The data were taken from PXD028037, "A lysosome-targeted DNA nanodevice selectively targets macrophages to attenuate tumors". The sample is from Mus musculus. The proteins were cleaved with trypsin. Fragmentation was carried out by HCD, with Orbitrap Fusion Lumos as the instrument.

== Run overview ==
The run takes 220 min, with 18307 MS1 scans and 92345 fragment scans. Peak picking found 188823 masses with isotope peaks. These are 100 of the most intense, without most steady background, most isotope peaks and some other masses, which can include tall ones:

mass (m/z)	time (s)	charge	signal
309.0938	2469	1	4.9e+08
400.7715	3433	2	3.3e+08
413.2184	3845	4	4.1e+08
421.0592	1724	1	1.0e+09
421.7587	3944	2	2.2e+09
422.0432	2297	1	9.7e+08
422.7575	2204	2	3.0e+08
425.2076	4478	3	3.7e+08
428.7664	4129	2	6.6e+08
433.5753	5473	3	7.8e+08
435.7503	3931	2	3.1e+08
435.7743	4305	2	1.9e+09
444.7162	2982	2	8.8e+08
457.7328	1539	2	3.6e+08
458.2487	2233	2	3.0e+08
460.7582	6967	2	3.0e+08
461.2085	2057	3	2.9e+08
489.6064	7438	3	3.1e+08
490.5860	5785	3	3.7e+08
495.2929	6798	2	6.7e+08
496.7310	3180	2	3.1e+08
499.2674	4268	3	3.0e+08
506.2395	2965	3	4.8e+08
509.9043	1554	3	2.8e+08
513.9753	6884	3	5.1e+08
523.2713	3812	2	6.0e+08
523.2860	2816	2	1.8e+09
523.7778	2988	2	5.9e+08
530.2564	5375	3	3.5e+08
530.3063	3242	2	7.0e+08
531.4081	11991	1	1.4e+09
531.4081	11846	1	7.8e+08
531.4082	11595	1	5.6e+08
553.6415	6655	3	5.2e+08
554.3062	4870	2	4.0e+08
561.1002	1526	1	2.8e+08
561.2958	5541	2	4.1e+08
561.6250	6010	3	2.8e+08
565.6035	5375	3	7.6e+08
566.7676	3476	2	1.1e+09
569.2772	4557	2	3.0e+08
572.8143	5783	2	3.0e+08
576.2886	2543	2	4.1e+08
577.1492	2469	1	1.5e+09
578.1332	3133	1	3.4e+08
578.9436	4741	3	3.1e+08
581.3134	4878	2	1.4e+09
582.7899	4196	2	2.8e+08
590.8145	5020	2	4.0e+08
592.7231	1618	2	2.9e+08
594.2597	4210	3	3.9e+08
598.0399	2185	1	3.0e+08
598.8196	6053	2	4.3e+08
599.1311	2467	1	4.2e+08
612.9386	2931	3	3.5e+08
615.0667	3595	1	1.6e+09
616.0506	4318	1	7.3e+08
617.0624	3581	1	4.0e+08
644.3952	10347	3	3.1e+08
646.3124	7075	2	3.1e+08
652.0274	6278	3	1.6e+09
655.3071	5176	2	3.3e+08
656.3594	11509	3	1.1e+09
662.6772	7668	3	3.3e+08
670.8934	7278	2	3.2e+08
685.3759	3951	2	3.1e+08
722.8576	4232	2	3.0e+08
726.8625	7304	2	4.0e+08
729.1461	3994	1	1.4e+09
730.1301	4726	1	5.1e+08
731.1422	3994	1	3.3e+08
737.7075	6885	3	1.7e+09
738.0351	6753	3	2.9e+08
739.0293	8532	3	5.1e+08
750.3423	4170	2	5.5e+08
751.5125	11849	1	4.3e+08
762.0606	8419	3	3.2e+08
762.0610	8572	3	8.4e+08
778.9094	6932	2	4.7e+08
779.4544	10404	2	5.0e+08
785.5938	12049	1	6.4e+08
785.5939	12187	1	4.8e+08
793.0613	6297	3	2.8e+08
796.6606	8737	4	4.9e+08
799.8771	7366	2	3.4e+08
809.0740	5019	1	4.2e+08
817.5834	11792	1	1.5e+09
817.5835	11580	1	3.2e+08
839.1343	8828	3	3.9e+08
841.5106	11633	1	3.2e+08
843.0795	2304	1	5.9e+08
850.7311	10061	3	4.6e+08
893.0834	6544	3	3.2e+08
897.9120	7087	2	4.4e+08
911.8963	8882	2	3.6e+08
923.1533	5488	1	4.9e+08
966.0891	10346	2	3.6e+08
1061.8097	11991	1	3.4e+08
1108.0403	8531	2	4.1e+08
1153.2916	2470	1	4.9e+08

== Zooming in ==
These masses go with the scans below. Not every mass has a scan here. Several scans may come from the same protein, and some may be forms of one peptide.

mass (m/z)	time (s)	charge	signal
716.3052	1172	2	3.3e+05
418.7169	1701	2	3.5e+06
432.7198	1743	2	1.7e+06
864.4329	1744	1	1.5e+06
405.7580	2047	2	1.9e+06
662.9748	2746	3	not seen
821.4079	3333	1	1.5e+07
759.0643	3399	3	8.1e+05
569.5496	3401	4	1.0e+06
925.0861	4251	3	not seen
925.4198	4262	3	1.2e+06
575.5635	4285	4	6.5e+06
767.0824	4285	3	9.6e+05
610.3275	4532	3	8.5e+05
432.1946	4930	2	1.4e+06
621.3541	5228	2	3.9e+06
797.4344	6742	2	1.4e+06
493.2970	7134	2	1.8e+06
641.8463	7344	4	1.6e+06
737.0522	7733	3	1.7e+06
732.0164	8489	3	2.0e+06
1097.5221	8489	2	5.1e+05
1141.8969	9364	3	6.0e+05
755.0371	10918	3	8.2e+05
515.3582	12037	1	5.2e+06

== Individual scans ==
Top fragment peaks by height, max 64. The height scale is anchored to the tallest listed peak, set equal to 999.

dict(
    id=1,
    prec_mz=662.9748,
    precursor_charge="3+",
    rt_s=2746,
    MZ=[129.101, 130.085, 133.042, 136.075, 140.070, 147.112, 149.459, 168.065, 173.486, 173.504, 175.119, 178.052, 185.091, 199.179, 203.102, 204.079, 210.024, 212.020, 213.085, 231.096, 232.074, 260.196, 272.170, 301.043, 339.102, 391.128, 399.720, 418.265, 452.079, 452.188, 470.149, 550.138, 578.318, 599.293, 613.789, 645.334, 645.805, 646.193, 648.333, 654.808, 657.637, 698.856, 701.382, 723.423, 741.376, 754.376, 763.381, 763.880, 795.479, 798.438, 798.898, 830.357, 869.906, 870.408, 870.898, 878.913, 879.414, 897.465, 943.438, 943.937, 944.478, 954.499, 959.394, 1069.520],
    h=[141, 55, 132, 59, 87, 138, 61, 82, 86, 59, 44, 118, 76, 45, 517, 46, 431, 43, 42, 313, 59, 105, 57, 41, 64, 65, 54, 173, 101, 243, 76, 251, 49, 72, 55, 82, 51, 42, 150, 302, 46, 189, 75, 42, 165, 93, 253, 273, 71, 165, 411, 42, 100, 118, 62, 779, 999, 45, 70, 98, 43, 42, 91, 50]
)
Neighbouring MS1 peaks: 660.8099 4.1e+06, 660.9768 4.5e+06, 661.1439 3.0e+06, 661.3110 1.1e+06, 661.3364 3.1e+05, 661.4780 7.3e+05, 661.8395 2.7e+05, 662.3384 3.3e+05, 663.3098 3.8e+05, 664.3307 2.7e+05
Leading candidate: TEC[Carbamidomethyl]AETPRDEPPADGTLK (99%)
Labelled peaks: 129.101 (y1-H2O), 130.085 (y1-NH3), 133.042 (imm(C(cam))), 147.112 (y1), 203.102 (a2), 204.079 (internal-C[Carbamidomethyl]A-CO), 213.085 (b2-H2O), 231.096 (b2), 232.074 (internal-C[Carbamidomethyl]A), 260.196 (y2), 391.128 (b3), 399.720 (y8++), 418.265 (y4), 648.333 (y12++), 698.856 (y13++), 701.382 (y7), 754.376 (y14-H2O++), 763.381 (y14++), 763.880 (y14++ isotope), 798.438 (y8), 798.898 (y15++), 869.906 (y16-H2O++), 870.408 (y16-NH3++), 878.913 (y16++), 879.414 (y16++ isotope), 943.438 (y17++), 943.937 (y17++ isotope)

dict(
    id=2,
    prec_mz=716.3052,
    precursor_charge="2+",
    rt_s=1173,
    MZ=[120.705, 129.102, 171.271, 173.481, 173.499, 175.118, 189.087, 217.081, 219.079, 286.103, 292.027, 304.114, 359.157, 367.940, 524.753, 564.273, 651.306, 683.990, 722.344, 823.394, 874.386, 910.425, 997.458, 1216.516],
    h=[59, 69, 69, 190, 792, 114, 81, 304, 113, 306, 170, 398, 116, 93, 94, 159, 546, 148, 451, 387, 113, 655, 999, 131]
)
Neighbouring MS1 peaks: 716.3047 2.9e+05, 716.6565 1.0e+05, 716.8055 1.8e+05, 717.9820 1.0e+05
Leading candidate: TDSMSSTASSTSNR (99%)
Labelled peaks: 175.118 (y1), 189.087 (a2), 217.081 (b2), 219.079 (internal-SM), 286.103 (b3-H2O), 304.114 (b3), 564.273 (y5), 651.306 (y6), 722.344 (y7), 823.394 (y8), 910.425 (y9), 997.458 (y10)

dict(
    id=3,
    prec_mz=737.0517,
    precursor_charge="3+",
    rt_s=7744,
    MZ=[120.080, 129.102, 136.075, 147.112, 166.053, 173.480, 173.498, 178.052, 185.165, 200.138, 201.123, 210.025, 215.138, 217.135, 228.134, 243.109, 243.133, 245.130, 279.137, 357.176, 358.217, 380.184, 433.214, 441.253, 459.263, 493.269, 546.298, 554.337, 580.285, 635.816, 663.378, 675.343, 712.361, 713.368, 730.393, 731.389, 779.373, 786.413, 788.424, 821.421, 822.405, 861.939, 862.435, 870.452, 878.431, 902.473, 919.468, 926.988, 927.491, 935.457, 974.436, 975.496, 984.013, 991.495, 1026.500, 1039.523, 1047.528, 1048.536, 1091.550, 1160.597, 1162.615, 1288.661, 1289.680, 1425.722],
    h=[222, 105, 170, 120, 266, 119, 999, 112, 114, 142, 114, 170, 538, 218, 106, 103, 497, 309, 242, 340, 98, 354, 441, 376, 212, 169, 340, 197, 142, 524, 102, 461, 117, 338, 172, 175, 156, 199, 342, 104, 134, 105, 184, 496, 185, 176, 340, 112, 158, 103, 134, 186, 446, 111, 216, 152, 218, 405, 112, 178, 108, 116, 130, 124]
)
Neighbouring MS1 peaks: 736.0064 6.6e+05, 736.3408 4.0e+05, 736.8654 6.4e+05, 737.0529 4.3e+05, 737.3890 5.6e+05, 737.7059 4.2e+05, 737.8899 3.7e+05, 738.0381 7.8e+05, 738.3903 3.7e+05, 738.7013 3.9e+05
Leading candidate: IENISNLHQLQMLELGSNR (99%)
Labelled peaks: 200.138 (internal-NI-CO), 201.123 (internal-IS), 215.138 (a2), 217.135 (internal-ML-CO), 228.134 (internal-NI), 243.133 (b2), 245.130 (internal-ML), 357.176 (b3), 433.214 (y4), 546.298 (y5), 675.343 (y6), 713.368 (y12++), 731.389 (prec-NH3+++), 788.424 (y7), 861.939 (y15-NH3++), 862.435 (y15-NH3++ isotope), 870.452 (y15++), 919.468 (y8), 926.988 (y16++), 927.491 (y16++ isotope), 975.496 (y17-NH3++), 984.013 (y17++), 1039.523 (y18-H2O++), 1047.528 (y9), 1048.536 (y18++), 1160.597 (y10), 1162.615 (b10), 1288.661 (y11), 1425.722 (y12)

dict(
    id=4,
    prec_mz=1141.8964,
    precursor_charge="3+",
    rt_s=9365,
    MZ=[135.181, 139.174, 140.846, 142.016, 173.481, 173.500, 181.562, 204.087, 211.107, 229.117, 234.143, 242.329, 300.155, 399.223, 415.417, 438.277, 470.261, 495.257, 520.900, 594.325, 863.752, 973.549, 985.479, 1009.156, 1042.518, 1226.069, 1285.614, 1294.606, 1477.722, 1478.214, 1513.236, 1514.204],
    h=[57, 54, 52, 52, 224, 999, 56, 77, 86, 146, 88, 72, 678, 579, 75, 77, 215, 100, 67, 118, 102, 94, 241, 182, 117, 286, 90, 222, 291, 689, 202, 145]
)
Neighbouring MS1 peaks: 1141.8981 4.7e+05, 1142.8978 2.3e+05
Leading candidate: [Acetyl]-SVAVAPVAVHPDSMLSEAEEPREVATDVFNSK (90%)
Labelled peaks: 211.107 (b2-H2O), 229.117 (b2), 234.143 (y2), 300.155 (b3), 399.223 (b4), 470.261 (b5), 495.257 (y4), 594.325 (y5), 973.549 (b10), 1226.069 (y22++), 1285.614 (y23-H2O++), 1294.606 (y23++), 1477.722 (y27++), 1478.214 (y27++ isotope), 1513.236 (y28++)

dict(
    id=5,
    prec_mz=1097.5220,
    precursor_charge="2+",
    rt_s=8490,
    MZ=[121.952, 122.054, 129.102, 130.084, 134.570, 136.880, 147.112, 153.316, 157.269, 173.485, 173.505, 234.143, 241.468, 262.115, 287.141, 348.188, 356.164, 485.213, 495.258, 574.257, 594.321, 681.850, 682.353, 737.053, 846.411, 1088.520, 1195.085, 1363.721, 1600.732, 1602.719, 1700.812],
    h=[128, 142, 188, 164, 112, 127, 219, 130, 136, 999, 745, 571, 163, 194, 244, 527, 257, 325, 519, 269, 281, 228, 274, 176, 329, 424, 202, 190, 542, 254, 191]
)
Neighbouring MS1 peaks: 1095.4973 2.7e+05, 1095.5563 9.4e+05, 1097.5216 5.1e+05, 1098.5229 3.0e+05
Relative to scan 4, this peptide measures about 1229.64 Da lighter. The peaks in common include scan 4's y2, y4 and y5.
Leading candidate: [Acetyl]-MLSEAEEPREVATDVFNSK (99%)
Labelled peaks: 129.102 (y1-H2O), 130.084 (y1-NH3), 147.112 (y1), 234.143 (y2), 262.115 (internal-FN), 287.141 (b2), 348.188 (y3), 356.164 (b3-H2O), 485.213 (b4-H2O), 495.258 (y4), 574.257 (b5), 594.321 (y5), 681.850 (y12++), 682.353 (y12++ isotope), 846.411 (y15++), 1088.520 (prec-H2O++), 1600.732 (b14)

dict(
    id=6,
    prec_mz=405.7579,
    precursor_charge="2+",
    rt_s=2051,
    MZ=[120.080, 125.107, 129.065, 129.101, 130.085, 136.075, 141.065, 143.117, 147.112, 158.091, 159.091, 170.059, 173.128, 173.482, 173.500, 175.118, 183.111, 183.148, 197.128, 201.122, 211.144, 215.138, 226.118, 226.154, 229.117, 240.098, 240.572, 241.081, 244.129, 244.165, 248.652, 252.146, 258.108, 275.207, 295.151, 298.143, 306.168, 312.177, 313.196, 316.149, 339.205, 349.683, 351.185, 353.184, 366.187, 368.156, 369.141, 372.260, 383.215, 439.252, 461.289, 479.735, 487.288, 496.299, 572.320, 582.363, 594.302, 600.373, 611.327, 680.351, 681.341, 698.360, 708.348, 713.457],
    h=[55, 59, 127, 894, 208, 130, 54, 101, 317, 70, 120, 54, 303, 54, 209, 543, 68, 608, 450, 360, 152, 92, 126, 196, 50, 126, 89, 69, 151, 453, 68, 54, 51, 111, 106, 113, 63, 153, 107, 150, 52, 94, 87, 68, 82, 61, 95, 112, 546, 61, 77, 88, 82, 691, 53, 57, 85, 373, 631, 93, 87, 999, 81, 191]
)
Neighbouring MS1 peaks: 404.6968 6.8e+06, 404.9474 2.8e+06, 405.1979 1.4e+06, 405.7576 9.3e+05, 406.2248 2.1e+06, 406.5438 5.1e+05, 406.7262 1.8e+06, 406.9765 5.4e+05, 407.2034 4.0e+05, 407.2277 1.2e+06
Leading candidate: PILDKPK (99%)
Labelled peaks: 129.101 (y1-H2O), 130.085 (y1-NH3), 147.112 (y1), 183.148 (a2), 211.144 (b2), 226.154 (y2-H2O), 244.165 (y2), 372.260 (y3), 439.252 (b4), 487.288 (y4), 582.363 (y5-H2O), 600.373 (y5), 713.457 (y6)

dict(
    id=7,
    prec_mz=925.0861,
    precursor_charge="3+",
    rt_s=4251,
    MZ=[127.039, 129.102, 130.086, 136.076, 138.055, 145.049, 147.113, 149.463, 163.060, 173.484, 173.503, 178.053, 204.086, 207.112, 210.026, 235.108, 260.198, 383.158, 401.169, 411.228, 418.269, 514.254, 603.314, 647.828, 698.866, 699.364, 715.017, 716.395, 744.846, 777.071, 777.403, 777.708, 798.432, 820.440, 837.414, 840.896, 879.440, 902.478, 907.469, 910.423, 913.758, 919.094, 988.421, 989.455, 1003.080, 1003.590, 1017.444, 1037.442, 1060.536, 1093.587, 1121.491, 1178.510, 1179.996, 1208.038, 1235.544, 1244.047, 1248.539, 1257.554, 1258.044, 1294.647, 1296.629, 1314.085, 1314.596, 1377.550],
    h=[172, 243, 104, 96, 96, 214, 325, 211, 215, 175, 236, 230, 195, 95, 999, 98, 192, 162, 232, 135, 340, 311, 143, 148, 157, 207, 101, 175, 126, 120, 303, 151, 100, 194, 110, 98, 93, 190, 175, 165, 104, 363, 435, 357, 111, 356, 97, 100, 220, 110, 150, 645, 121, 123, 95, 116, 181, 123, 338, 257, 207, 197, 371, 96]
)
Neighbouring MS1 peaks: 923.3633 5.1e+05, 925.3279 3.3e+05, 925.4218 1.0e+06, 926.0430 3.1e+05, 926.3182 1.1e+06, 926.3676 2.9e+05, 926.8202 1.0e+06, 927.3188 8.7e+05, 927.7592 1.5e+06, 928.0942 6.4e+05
Against scan 1, the neutral mass is about 786.33 Da heavier. Recurring here: scan 1's y1, y2, y4, y8 and y13++. Shifted by that mass: scan 1's b2 to 1017.444 (b9 here).
Leading candidate: [Acetyl]-AMAEGERTEC[Carbamidomethyl]AETPRDEPPADGTLK (90%)
Labelled peaks: 129.102 (y1-H2O), 130.086 (y1-NH3), 147.113 (y1), 260.198 (y2), 418.269 (y4), 698.866 (y13++), 699.364 (y13++ isotope), 798.432 (y8), 919.094 (prec-H2O+++), 988.421 (b17++), 1017.444 (b9), 1178.510 (b21++), 1248.539 (b23-H2O++), 1257.554 (b23++), 1314.085 (b24++), 1314.596 (b24++ isotope), 1377.550 (b12)

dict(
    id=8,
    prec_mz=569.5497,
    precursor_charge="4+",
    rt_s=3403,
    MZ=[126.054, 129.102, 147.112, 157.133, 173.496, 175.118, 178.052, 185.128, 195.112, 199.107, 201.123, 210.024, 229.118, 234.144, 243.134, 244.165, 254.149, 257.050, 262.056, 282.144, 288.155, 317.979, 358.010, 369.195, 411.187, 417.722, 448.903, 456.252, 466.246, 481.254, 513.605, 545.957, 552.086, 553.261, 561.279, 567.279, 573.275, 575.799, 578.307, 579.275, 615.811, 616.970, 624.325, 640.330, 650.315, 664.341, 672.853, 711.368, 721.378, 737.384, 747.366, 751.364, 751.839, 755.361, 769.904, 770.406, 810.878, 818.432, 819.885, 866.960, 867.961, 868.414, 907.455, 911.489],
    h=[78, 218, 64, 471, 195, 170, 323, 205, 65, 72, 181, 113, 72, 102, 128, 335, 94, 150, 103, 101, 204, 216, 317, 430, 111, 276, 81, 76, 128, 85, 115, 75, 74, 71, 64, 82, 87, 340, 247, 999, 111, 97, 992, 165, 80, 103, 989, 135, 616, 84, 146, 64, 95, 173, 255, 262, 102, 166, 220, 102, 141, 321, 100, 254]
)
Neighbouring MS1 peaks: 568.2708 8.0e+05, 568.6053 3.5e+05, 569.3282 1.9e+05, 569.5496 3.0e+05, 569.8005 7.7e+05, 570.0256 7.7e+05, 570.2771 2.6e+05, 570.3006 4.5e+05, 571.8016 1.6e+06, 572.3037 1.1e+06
Leading candidate: ALDDKPPPPPPPVGNRPSMHR (90%)
Labelled peaks: 157.133 (a2), 175.118 (y1), 185.128 (b2), 195.112 (internal-PP), 201.123 (internal-LD-CO), 229.118 (internal-LD), 254.149 (internal-PVG), 282.144 (b3-H2O), 369.195 (b7++), 417.722 (b8++), 448.903 (y12+++), 466.246 (b9++), 481.254 (y13+++), 513.605 (y14+++), 545.957 (y15+++), 575.799 (y10++), 578.307 (y16+++), 615.811 (y11-NH3++), 624.325 (y11++), 640.330 (b6), 664.341 (y12-NH3++), 672.853 (y12++), 721.378 (y13++), 737.384 (b7), 769.904 (y14++), 770.406 (y14++ isotope), 818.432 (y15++), 866.960 (y16++)

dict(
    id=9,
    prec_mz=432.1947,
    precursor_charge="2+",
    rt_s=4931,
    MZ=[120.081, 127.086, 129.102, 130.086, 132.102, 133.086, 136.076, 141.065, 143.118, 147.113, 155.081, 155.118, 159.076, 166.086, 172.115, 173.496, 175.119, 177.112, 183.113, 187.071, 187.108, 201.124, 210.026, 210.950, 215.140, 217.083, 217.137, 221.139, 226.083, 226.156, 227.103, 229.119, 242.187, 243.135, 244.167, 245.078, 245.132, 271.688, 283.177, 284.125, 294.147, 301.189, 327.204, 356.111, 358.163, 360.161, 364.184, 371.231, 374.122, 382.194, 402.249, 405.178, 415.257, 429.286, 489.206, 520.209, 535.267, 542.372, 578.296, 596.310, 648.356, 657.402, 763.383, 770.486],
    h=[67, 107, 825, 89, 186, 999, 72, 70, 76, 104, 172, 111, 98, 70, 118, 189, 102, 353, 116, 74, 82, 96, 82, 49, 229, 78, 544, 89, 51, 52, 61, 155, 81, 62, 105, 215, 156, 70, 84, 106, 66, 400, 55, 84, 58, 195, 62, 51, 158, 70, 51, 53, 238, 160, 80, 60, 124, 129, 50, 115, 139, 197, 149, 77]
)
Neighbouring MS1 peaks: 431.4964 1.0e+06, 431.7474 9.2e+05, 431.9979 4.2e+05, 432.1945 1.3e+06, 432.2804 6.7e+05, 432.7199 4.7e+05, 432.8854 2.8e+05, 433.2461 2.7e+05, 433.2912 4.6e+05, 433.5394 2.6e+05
Leading candidate: MLDEENI (80%) or none of these (20%)
Labelled peaks: 132.102 (y1), 217.137 (a2), 229.119 (y2-NH3), 245.132 (b2), 358.163 (y3-NH3), 360.161 (b3), 489.206 (b4)

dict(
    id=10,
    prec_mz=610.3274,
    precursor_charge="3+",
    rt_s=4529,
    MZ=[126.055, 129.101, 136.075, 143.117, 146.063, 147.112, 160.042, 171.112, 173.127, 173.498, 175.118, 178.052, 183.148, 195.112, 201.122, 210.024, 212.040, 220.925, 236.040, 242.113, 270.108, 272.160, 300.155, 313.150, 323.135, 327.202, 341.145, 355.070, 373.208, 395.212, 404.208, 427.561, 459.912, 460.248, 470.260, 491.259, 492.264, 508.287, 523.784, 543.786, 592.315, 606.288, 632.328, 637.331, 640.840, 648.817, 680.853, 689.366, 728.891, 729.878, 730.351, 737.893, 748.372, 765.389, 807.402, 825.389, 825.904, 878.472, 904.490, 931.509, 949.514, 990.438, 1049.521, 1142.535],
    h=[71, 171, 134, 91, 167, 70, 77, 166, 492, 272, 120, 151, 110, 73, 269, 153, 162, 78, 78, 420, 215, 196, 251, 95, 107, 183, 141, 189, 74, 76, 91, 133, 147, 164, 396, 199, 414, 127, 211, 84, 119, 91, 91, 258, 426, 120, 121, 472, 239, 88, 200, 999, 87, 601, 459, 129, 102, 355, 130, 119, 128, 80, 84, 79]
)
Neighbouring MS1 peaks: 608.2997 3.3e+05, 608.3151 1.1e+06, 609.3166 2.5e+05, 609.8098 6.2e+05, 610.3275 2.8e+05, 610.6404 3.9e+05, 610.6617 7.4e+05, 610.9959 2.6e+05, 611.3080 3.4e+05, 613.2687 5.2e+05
Leading candidate: SGPLPPPPPINRN[Deamidated]GSTAR (98%)
Labelled peaks: 175.118 (y1), 242.113 (b3), 491.259 (y5), 543.786 (y10++), 592.315 (y11++), 606.288 (y6), 632.328 (y12-NH3++), 640.840 (y12++), 680.853 (y13-NH3++), 689.366 (y13++), 728.891 (y14-H2O++), 737.893 (y14++)

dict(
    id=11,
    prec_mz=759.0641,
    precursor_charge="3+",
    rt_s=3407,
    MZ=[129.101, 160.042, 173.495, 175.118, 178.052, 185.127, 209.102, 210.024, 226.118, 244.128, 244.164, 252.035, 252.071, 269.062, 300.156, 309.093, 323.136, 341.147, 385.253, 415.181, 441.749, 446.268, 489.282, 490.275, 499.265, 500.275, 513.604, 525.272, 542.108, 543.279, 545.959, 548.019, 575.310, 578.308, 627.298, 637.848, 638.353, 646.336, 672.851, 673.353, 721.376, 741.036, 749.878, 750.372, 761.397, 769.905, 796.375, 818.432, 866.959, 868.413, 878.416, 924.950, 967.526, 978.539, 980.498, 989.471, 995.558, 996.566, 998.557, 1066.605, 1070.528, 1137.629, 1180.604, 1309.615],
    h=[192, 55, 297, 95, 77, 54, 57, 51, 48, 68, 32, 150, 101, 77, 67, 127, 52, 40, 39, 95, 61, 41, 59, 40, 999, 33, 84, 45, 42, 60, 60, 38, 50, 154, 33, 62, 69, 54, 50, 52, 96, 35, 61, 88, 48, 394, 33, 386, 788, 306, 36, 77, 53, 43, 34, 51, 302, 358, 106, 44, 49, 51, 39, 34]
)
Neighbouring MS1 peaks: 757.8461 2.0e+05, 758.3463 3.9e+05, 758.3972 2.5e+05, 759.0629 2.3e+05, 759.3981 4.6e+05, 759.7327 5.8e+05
Same neutral mass as scan 8, in a different charge state and at about the same time. Shared peaks include that scan's b2, y1, y12++, y13++, y14++, y15++ and y16++.
Leading candidate: ALDDKPPPPPPPVGNRPSMHR (99%)
Labelled peaks: 175.118 (y1), 185.127 (b2), 300.156 (b3), 415.181 (b4), 525.272 (b5-H2O), 543.279 (b5), 627.298 (y5), 672.851 (y12++), 673.353 (y12++ isotope), 721.376 (y13++), 761.397 (y14-NH3++), 769.905 (y14++), 818.432 (y15++), 866.959 (y16++)

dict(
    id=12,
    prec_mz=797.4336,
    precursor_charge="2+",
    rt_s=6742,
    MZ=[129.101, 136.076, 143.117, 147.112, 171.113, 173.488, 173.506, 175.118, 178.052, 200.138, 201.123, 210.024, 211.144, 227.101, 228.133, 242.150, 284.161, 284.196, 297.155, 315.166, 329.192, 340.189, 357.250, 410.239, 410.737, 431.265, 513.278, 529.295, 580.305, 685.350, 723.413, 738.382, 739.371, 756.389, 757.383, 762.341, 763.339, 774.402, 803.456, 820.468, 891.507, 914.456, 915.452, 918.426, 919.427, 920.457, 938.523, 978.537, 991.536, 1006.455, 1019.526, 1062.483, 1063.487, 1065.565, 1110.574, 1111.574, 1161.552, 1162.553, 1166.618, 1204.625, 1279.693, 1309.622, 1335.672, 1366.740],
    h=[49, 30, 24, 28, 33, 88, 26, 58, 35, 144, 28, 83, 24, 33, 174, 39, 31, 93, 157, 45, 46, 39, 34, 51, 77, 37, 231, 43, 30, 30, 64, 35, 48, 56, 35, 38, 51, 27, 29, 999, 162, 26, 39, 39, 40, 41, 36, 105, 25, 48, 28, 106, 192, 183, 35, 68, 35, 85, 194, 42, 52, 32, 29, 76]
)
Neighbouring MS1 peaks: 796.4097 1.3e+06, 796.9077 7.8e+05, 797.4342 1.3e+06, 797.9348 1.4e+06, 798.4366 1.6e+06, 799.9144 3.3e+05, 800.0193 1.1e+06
Leading candidate: NLSLTSSAPPLPSPGR (99%)
Labelled peaks: 175.118 (y1), 200.138 (a2), 201.123 (internal-LS), 211.144 (internal-PL), 228.133 (b2), 297.155 (b3-H2O), 315.166 (b3), 329.192 (y3), 410.239 (b4-H2O), 410.737 (y8++), 513.278 (y5), 529.295 (b5), 685.350 (b7-H2O), 723.413 (y7), 756.389 (b8-H2O), 757.383 (b8-NH3), 774.402 (b8), 803.456 (y8-NH3), 820.468 (y8), 891.507 (y9), 978.537 (y10), 1065.565 (y11), 1166.618 (y12), 1279.693 (y13), 1366.740 (y14)

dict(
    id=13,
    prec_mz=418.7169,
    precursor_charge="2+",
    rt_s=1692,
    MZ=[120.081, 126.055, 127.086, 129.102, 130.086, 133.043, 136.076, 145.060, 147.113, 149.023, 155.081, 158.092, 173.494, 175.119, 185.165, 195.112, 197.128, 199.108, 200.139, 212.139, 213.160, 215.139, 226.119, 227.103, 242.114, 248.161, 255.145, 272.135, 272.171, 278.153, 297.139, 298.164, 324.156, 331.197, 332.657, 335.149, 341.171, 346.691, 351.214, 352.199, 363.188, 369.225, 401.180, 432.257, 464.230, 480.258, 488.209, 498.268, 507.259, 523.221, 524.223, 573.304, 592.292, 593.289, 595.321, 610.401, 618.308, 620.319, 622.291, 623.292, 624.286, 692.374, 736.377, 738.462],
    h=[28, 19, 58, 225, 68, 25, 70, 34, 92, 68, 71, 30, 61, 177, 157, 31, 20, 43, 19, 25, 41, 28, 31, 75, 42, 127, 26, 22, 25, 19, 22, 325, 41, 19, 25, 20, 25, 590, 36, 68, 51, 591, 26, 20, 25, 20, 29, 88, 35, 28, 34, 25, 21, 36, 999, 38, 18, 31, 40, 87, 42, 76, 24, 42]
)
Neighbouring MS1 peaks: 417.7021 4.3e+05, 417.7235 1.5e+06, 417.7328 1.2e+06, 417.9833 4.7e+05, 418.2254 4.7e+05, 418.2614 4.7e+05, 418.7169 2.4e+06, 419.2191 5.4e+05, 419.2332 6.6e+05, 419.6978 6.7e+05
Leading candidate: SGPPEPPR (99%)
Labelled peaks: 127.086 (internal-GP-CO), 145.060 (b2), 155.081 (internal-GP), 158.092 (y1-NH3), 175.119 (y1), 195.112 (internal-PP), 199.108 (internal-PE-CO), 227.103 (internal-PE), 242.114 (b3), 255.145 (y2-NH3), 272.171 (y2), 298.164 (y5++), 324.156 (internal-PPE), 346.691 (y6++), 351.214 (y3-H2O), 352.199 (y3-NH3), 369.225 (y3), 480.258 (y4-H2O), 498.268 (y4), 595.321 (y5), 692.374 (y6)

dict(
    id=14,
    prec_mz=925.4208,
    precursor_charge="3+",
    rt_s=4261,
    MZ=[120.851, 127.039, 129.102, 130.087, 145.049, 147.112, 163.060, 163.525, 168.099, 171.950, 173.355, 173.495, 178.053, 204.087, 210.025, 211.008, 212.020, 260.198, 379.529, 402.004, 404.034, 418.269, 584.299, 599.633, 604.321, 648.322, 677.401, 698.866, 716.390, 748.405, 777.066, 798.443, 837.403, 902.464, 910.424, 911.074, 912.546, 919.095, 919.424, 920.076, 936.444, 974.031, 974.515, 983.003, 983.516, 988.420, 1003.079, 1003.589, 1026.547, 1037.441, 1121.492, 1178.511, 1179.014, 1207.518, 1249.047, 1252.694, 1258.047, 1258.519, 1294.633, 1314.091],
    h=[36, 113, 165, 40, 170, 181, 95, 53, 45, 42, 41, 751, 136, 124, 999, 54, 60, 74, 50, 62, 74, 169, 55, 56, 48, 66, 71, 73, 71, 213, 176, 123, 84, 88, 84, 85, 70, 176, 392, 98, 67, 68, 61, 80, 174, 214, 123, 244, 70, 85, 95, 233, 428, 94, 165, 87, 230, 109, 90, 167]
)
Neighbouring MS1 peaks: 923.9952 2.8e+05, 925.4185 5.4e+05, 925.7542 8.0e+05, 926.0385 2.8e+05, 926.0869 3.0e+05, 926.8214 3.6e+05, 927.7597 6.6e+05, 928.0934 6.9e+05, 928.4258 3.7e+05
Leading candidate: no confident match

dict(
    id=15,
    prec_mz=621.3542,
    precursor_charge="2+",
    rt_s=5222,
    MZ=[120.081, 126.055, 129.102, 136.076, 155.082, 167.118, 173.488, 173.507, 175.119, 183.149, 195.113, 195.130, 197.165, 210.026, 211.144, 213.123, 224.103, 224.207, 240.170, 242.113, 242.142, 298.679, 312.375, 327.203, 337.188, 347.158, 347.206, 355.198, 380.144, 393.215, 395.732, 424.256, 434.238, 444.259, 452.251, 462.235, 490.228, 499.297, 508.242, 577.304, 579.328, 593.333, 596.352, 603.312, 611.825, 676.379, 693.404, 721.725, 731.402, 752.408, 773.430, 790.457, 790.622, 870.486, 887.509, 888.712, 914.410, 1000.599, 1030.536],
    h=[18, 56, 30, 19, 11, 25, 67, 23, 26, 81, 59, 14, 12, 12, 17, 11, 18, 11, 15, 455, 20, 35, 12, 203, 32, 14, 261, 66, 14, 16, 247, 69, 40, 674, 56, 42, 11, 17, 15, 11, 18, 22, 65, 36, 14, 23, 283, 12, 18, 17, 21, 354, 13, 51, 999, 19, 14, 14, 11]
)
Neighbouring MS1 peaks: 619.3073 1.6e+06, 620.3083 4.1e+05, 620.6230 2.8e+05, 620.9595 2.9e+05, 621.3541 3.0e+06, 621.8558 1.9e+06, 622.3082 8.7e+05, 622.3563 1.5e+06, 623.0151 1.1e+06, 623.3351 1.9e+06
Compared with scan 10, this peptide measures about 587.27 Da lighter. Shared peaks include scan 10's b3 and y1. Shifted by that mass, divided by the ion's charge: that scan's y12++ to 347.206 (y6++ here), y13++ to 395.732 (y7++ here), y14++ to 444.259 (y8++ here).
Leading candidate: SGPLPPPPPINR (99%)
Labelled peaks: 155.082 (internal-GP), 167.118 (internal-PP-CO), 175.119 (y1), 183.149 (internal-PL-CO), 195.113 (internal-PP), 211.144 (internal-PL), 224.103 (b3-H2O), 242.113 (b3), 327.203 (a4), 337.188 (b4-H2O), 347.206 (y6++), 355.198 (b4), 395.732 (y7++), 424.256 (a5), 434.238 (b5-H2O), 444.259 (y8++), 452.251 (b5), 499.297 (y4), 579.328 (y5-NH3), 596.352 (y5), 676.379 (y6-NH3), 693.404 (y6), 773.430 (y7-NH3), 790.457 (y7), 870.486 (y8-NH3), 887.509 (y8), 1000.599 (y9)

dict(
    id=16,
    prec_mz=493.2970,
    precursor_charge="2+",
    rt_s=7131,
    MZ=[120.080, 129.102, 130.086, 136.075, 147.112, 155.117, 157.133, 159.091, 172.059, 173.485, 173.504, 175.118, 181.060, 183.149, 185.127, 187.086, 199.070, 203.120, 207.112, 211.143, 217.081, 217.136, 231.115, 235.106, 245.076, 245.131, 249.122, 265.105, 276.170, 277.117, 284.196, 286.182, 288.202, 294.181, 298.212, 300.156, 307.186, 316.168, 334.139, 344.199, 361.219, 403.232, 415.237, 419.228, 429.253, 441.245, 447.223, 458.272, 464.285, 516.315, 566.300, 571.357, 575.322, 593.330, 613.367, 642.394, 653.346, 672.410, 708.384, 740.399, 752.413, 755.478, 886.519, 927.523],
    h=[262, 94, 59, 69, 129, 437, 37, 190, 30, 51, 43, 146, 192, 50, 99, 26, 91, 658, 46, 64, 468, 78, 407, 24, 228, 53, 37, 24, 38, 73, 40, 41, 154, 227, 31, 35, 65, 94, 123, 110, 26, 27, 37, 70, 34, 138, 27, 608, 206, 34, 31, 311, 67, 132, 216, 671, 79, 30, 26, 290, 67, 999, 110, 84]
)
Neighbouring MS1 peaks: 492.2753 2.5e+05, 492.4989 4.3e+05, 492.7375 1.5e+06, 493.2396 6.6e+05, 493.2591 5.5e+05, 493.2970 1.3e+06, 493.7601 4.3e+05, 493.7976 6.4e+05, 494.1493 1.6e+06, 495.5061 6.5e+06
Leading candidate: VMLALPSVR (99%)
Labelled peaks: 157.133 (internal-LA-CO), 175.118 (y1), 183.149 (internal-LP-CO), 185.127 (internal-LA), 203.120 (a2), 211.143 (internal-LP), 217.136 (internal-ML-CO), 231.115 (b2), 245.131 (internal-ML), 286.182 (y5++), 298.212 (internal-LAL), 316.168 (internal-MLA), 344.199 (b3), 361.219 (y3), 415.237 (b4), 429.253 (internal-MLAL), 441.245 (y4-NH3), 458.272 (y4), 571.357 (y5), 642.394 (y6), 755.478 (y7), 886.519 (y8)

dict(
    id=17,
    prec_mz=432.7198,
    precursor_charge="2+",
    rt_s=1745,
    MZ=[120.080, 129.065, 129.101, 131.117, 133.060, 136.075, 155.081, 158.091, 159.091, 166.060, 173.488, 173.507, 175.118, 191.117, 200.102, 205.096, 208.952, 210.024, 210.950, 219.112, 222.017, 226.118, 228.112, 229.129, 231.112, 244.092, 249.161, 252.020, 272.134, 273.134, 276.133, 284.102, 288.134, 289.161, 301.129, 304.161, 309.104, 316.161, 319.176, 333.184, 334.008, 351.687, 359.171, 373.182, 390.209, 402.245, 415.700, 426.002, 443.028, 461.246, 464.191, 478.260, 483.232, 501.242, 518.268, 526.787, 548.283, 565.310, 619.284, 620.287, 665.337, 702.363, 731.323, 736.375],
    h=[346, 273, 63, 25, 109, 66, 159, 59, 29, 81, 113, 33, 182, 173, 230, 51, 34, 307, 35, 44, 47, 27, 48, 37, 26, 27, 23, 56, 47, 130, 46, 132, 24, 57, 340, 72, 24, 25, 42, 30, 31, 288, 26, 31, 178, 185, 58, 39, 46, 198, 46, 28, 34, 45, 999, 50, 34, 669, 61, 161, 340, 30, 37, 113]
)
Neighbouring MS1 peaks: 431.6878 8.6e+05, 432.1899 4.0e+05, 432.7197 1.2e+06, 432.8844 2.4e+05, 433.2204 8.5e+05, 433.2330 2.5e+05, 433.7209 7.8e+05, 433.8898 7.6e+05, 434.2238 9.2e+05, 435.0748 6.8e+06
Leading candidate: GAAFGAGSAR (99%)
Labelled peaks: 120.080 (imm(F)), 129.065 (b2), 158.091 (y1-NH3), 175.118 (y1), 191.117 (internal-AF-CO), 200.102 (b3), 205.096 (internal-FG), 219.112 (internal-AF), 229.129 (y2-NH3), 276.133 (internal-AFG), 316.161 (y3-NH3), 333.184 (y3), 373.182 (y4-NH3), 390.209 (y4), 461.246 (y5), 501.242 (y6-NH3), 518.268 (y6), 619.284 (b8), 665.337 (y7), 736.375 (y8)

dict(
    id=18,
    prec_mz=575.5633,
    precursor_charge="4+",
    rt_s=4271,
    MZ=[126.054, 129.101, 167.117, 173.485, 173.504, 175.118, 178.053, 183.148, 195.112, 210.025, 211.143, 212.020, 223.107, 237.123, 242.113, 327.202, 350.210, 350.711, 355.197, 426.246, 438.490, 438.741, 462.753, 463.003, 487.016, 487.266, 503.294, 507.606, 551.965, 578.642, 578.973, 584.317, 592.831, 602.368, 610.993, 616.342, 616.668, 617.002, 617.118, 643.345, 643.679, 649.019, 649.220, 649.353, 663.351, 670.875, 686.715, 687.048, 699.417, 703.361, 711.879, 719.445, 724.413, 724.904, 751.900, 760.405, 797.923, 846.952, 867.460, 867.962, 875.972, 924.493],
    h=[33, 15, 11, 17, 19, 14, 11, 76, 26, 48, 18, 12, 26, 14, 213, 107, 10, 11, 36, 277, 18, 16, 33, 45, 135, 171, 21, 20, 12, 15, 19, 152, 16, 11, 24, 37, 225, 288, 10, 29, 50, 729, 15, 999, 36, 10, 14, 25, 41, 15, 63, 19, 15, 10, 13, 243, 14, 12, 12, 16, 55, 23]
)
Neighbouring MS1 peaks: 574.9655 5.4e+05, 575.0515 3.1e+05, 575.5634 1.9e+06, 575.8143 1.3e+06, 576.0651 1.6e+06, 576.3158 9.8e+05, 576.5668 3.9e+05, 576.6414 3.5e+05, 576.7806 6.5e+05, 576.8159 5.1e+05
Leading candidate: SGPLPPPPSERPPPPVRDPPGR (90%)
Labelled peaks: 167.117 (internal-PP-CO), 175.118 (y1), 183.148 (internal-PL-CO), 195.112 (internal-PP), 211.143 (internal-PL), 242.113 (b3), 327.202 (a4), 355.197 (b4), 426.246 (y4), 438.741 (y8-NH3++), 487.266 (y9-NH3++), 551.965 (y15+++), 584.317 (y16+++), 592.831 (y11++), 616.668 (y17+++), 617.002 (y17+++ isotope), 649.019 (y18+++), 649.353 (y18+++ isotope), 670.875 (y12++), 686.715 (y19+++), 687.048 (y19+++ isotope), 867.460 (y16-NH3++), 867.962 (y16-NH3++ isotope), 875.972 (y16++), 924.493 (y17++)

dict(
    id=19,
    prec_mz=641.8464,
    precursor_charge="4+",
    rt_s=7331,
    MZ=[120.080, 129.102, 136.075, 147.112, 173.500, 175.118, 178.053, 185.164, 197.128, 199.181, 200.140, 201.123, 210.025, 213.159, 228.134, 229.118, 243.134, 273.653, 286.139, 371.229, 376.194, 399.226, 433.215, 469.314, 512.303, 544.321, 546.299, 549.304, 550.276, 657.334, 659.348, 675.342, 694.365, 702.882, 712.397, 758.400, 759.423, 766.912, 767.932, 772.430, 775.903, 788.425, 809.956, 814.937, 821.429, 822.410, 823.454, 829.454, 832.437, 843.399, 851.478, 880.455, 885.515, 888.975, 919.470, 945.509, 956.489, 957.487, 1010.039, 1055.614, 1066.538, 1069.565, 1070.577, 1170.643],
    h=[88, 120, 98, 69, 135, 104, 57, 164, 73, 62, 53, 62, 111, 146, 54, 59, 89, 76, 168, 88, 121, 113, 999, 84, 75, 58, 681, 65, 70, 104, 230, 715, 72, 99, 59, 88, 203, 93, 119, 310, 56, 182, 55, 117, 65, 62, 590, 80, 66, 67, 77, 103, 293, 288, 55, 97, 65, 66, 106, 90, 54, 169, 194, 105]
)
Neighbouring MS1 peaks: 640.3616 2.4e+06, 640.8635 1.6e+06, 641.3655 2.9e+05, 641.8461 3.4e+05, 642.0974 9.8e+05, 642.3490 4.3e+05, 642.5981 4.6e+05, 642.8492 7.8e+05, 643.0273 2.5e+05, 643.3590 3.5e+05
Relative to scan 3, the neutral mass is about 355.22 Da heavier. The peaks in common include that scan's y4, y5, y6, y7 and y8. Shifted by that mass: that scan's b3 to 712.397 (b6 here).
Leading candidate: INKIENISNLHQLQMLELGSNR (99%)
Labelled peaks: 175.118 (y1), 200.140 (a2), 201.123 (internal-IS), 228.134 (b2), 243.134 (internal-IE), 273.653 (y5++), 371.229 (internal-KIE), 376.194 (y3), 433.215 (y4), 469.314 (b4), 546.299 (y5), 549.304 (b14+++), 657.334 (y6-H2O), 675.342 (y6), 694.365 (b12-NH3++), 702.882 (b12++), 712.397 (b6), 759.423 (b13++), 788.425 (y7), 814.937 (b14-NH3++), 823.454 (b14++), 880.455 (b15-NH3++), 888.975 (b15++), 919.470 (y8), 945.509 (b16++), 1010.039 (b17++)

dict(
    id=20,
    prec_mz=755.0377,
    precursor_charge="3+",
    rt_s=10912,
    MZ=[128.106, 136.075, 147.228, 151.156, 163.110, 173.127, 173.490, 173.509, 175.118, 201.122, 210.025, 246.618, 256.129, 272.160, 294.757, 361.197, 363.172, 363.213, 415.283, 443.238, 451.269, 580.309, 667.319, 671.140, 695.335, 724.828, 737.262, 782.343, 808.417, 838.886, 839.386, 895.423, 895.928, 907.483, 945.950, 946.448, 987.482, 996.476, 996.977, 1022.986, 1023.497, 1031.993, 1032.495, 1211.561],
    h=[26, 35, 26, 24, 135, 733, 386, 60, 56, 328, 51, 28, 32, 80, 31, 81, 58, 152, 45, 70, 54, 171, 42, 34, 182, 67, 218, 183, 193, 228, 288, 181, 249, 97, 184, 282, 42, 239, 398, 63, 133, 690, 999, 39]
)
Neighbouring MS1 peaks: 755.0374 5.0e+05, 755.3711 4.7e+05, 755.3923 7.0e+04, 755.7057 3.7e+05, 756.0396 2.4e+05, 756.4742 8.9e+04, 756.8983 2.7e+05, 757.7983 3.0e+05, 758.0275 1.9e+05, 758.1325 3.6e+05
Leading candidate: SIATTLIDDTSSEVLDELYR + a sodium ion in place of a proton (+21.982 Da) (site open) (90%)
Labelled peaks: 136.075 (imm(Y)), 173.127 (a2), 175.118 (y1), 201.122 (b2), 272.160 (b3), 451.269 (y3), 580.309 (y4), 667.319 (y11++), 695.335 (y5), 724.828 (y12++), 782.343 (y13++), 808.417 (y6), 838.886 (y14++), 839.386 (y14++ isotope), 895.423 (y15++), 895.928 (y15++ isotope), 907.483 (y7), 945.950 (y16++), 946.448 (y16++ isotope), 987.482 (y17-H2O++), 996.476 (y17++), 996.977 (y17++ isotope), 1022.986 (y18-H2O++), 1023.497 (y18-H2O++ isotope), 1031.993 (y18++), 1032.495 (y18++ isotope)

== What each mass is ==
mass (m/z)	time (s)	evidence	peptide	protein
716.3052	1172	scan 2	TDSMSSTASSTSNR	Pik3ap1
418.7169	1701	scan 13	SGPPEPPR	Wipf1
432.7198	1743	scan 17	GAAFGAGSAR	Wipf1
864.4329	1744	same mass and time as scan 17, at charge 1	GAAFGAGSAR	Wipf1
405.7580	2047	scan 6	PILDKPK	Wipf1
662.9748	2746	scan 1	TEC[Carbamidomethyl]AETPRDEPPADGTLK	Ppp5c
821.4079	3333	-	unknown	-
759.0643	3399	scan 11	ALDDKPPPPPPPVGNRPSMHR	Wipf1
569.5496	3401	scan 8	ALDDKPPPPPPPVGNRPSMHR	Wipf1
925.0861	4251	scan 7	[Acetyl]-AMAEGERTEC[Carbamidomethyl]AETPRDEPPADGTLK	Ppp5c
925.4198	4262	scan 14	unknown	-
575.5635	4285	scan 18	SGPLPPPPSERPPPPVRDPPGR	Wipf1
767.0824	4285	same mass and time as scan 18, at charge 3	SGPLPPPPSERPPPPVRDPPGR	Wipf1
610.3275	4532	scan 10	SGPLPPPPPINRN[Deamidated]GSTAR	Wipf1
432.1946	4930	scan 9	MLDEENI (uncertain)	Tnfaip8, if the peptide is right
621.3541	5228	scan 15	SGPLPPPPPINR	Wipf1
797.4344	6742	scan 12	NLSLTSSAPPLPSPGR	Wipf1
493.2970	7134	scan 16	VMLALPSVR	Ppp1r7
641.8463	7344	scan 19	INKIENISNLHQLQMLELGSNR	Ppp1r7
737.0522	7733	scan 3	IENISNLHQLQMLELGSNR	Ppp1r7
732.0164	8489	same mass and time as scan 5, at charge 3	[Acetyl]-MLSEAEEPREVATDVFNSK	Tnfaip8
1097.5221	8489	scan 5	[Acetyl]-MLSEAEEPREVATDVFNSK	Tnfaip8
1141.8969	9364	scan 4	[Acetyl]-SVAVAPVAVHPDSMLSEAEEPREVATDVFNSK	Tnfaip8
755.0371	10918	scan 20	SIATTLIDDTSSEVLDELYR + a sodium ion in place of a proton (+21.982 Da) (site open)	Tnfaip8
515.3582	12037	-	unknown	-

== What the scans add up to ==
- Scans 1 and 7: 2 peptides of Serine/threonine-protein phosphatase 5 (Ppp5c, Q60676). These scans cover residues 2-26 of its 499 residues.
- Scans 3, 16 and 19: 3 peptides of Protein phosphatase 1 regulatory subunit 7 (Ppp1r7, Q3UM45). These scans cover residues 177-198 and 344-352 of its 361 residues.
- Scans 4, 5 and 20: 3 peptides of Tumor necrosis factor alpha-induced protein 8 (Tnfaip8, D3Z325). These scans cover residues 2-33 and 51-70 of its 212 residues. Scan 9 may belong here too.
- Scans 6, 8, 10, 11, 12, 13, 15, 17 and 18: 8 peptides of WAS/WASL-interacting protein family member 1 (Wipf1, Q8K1I7). These scans cover residues 57-63, 160-167, 220-229, 251-271 and 328-383 of its 493 residues.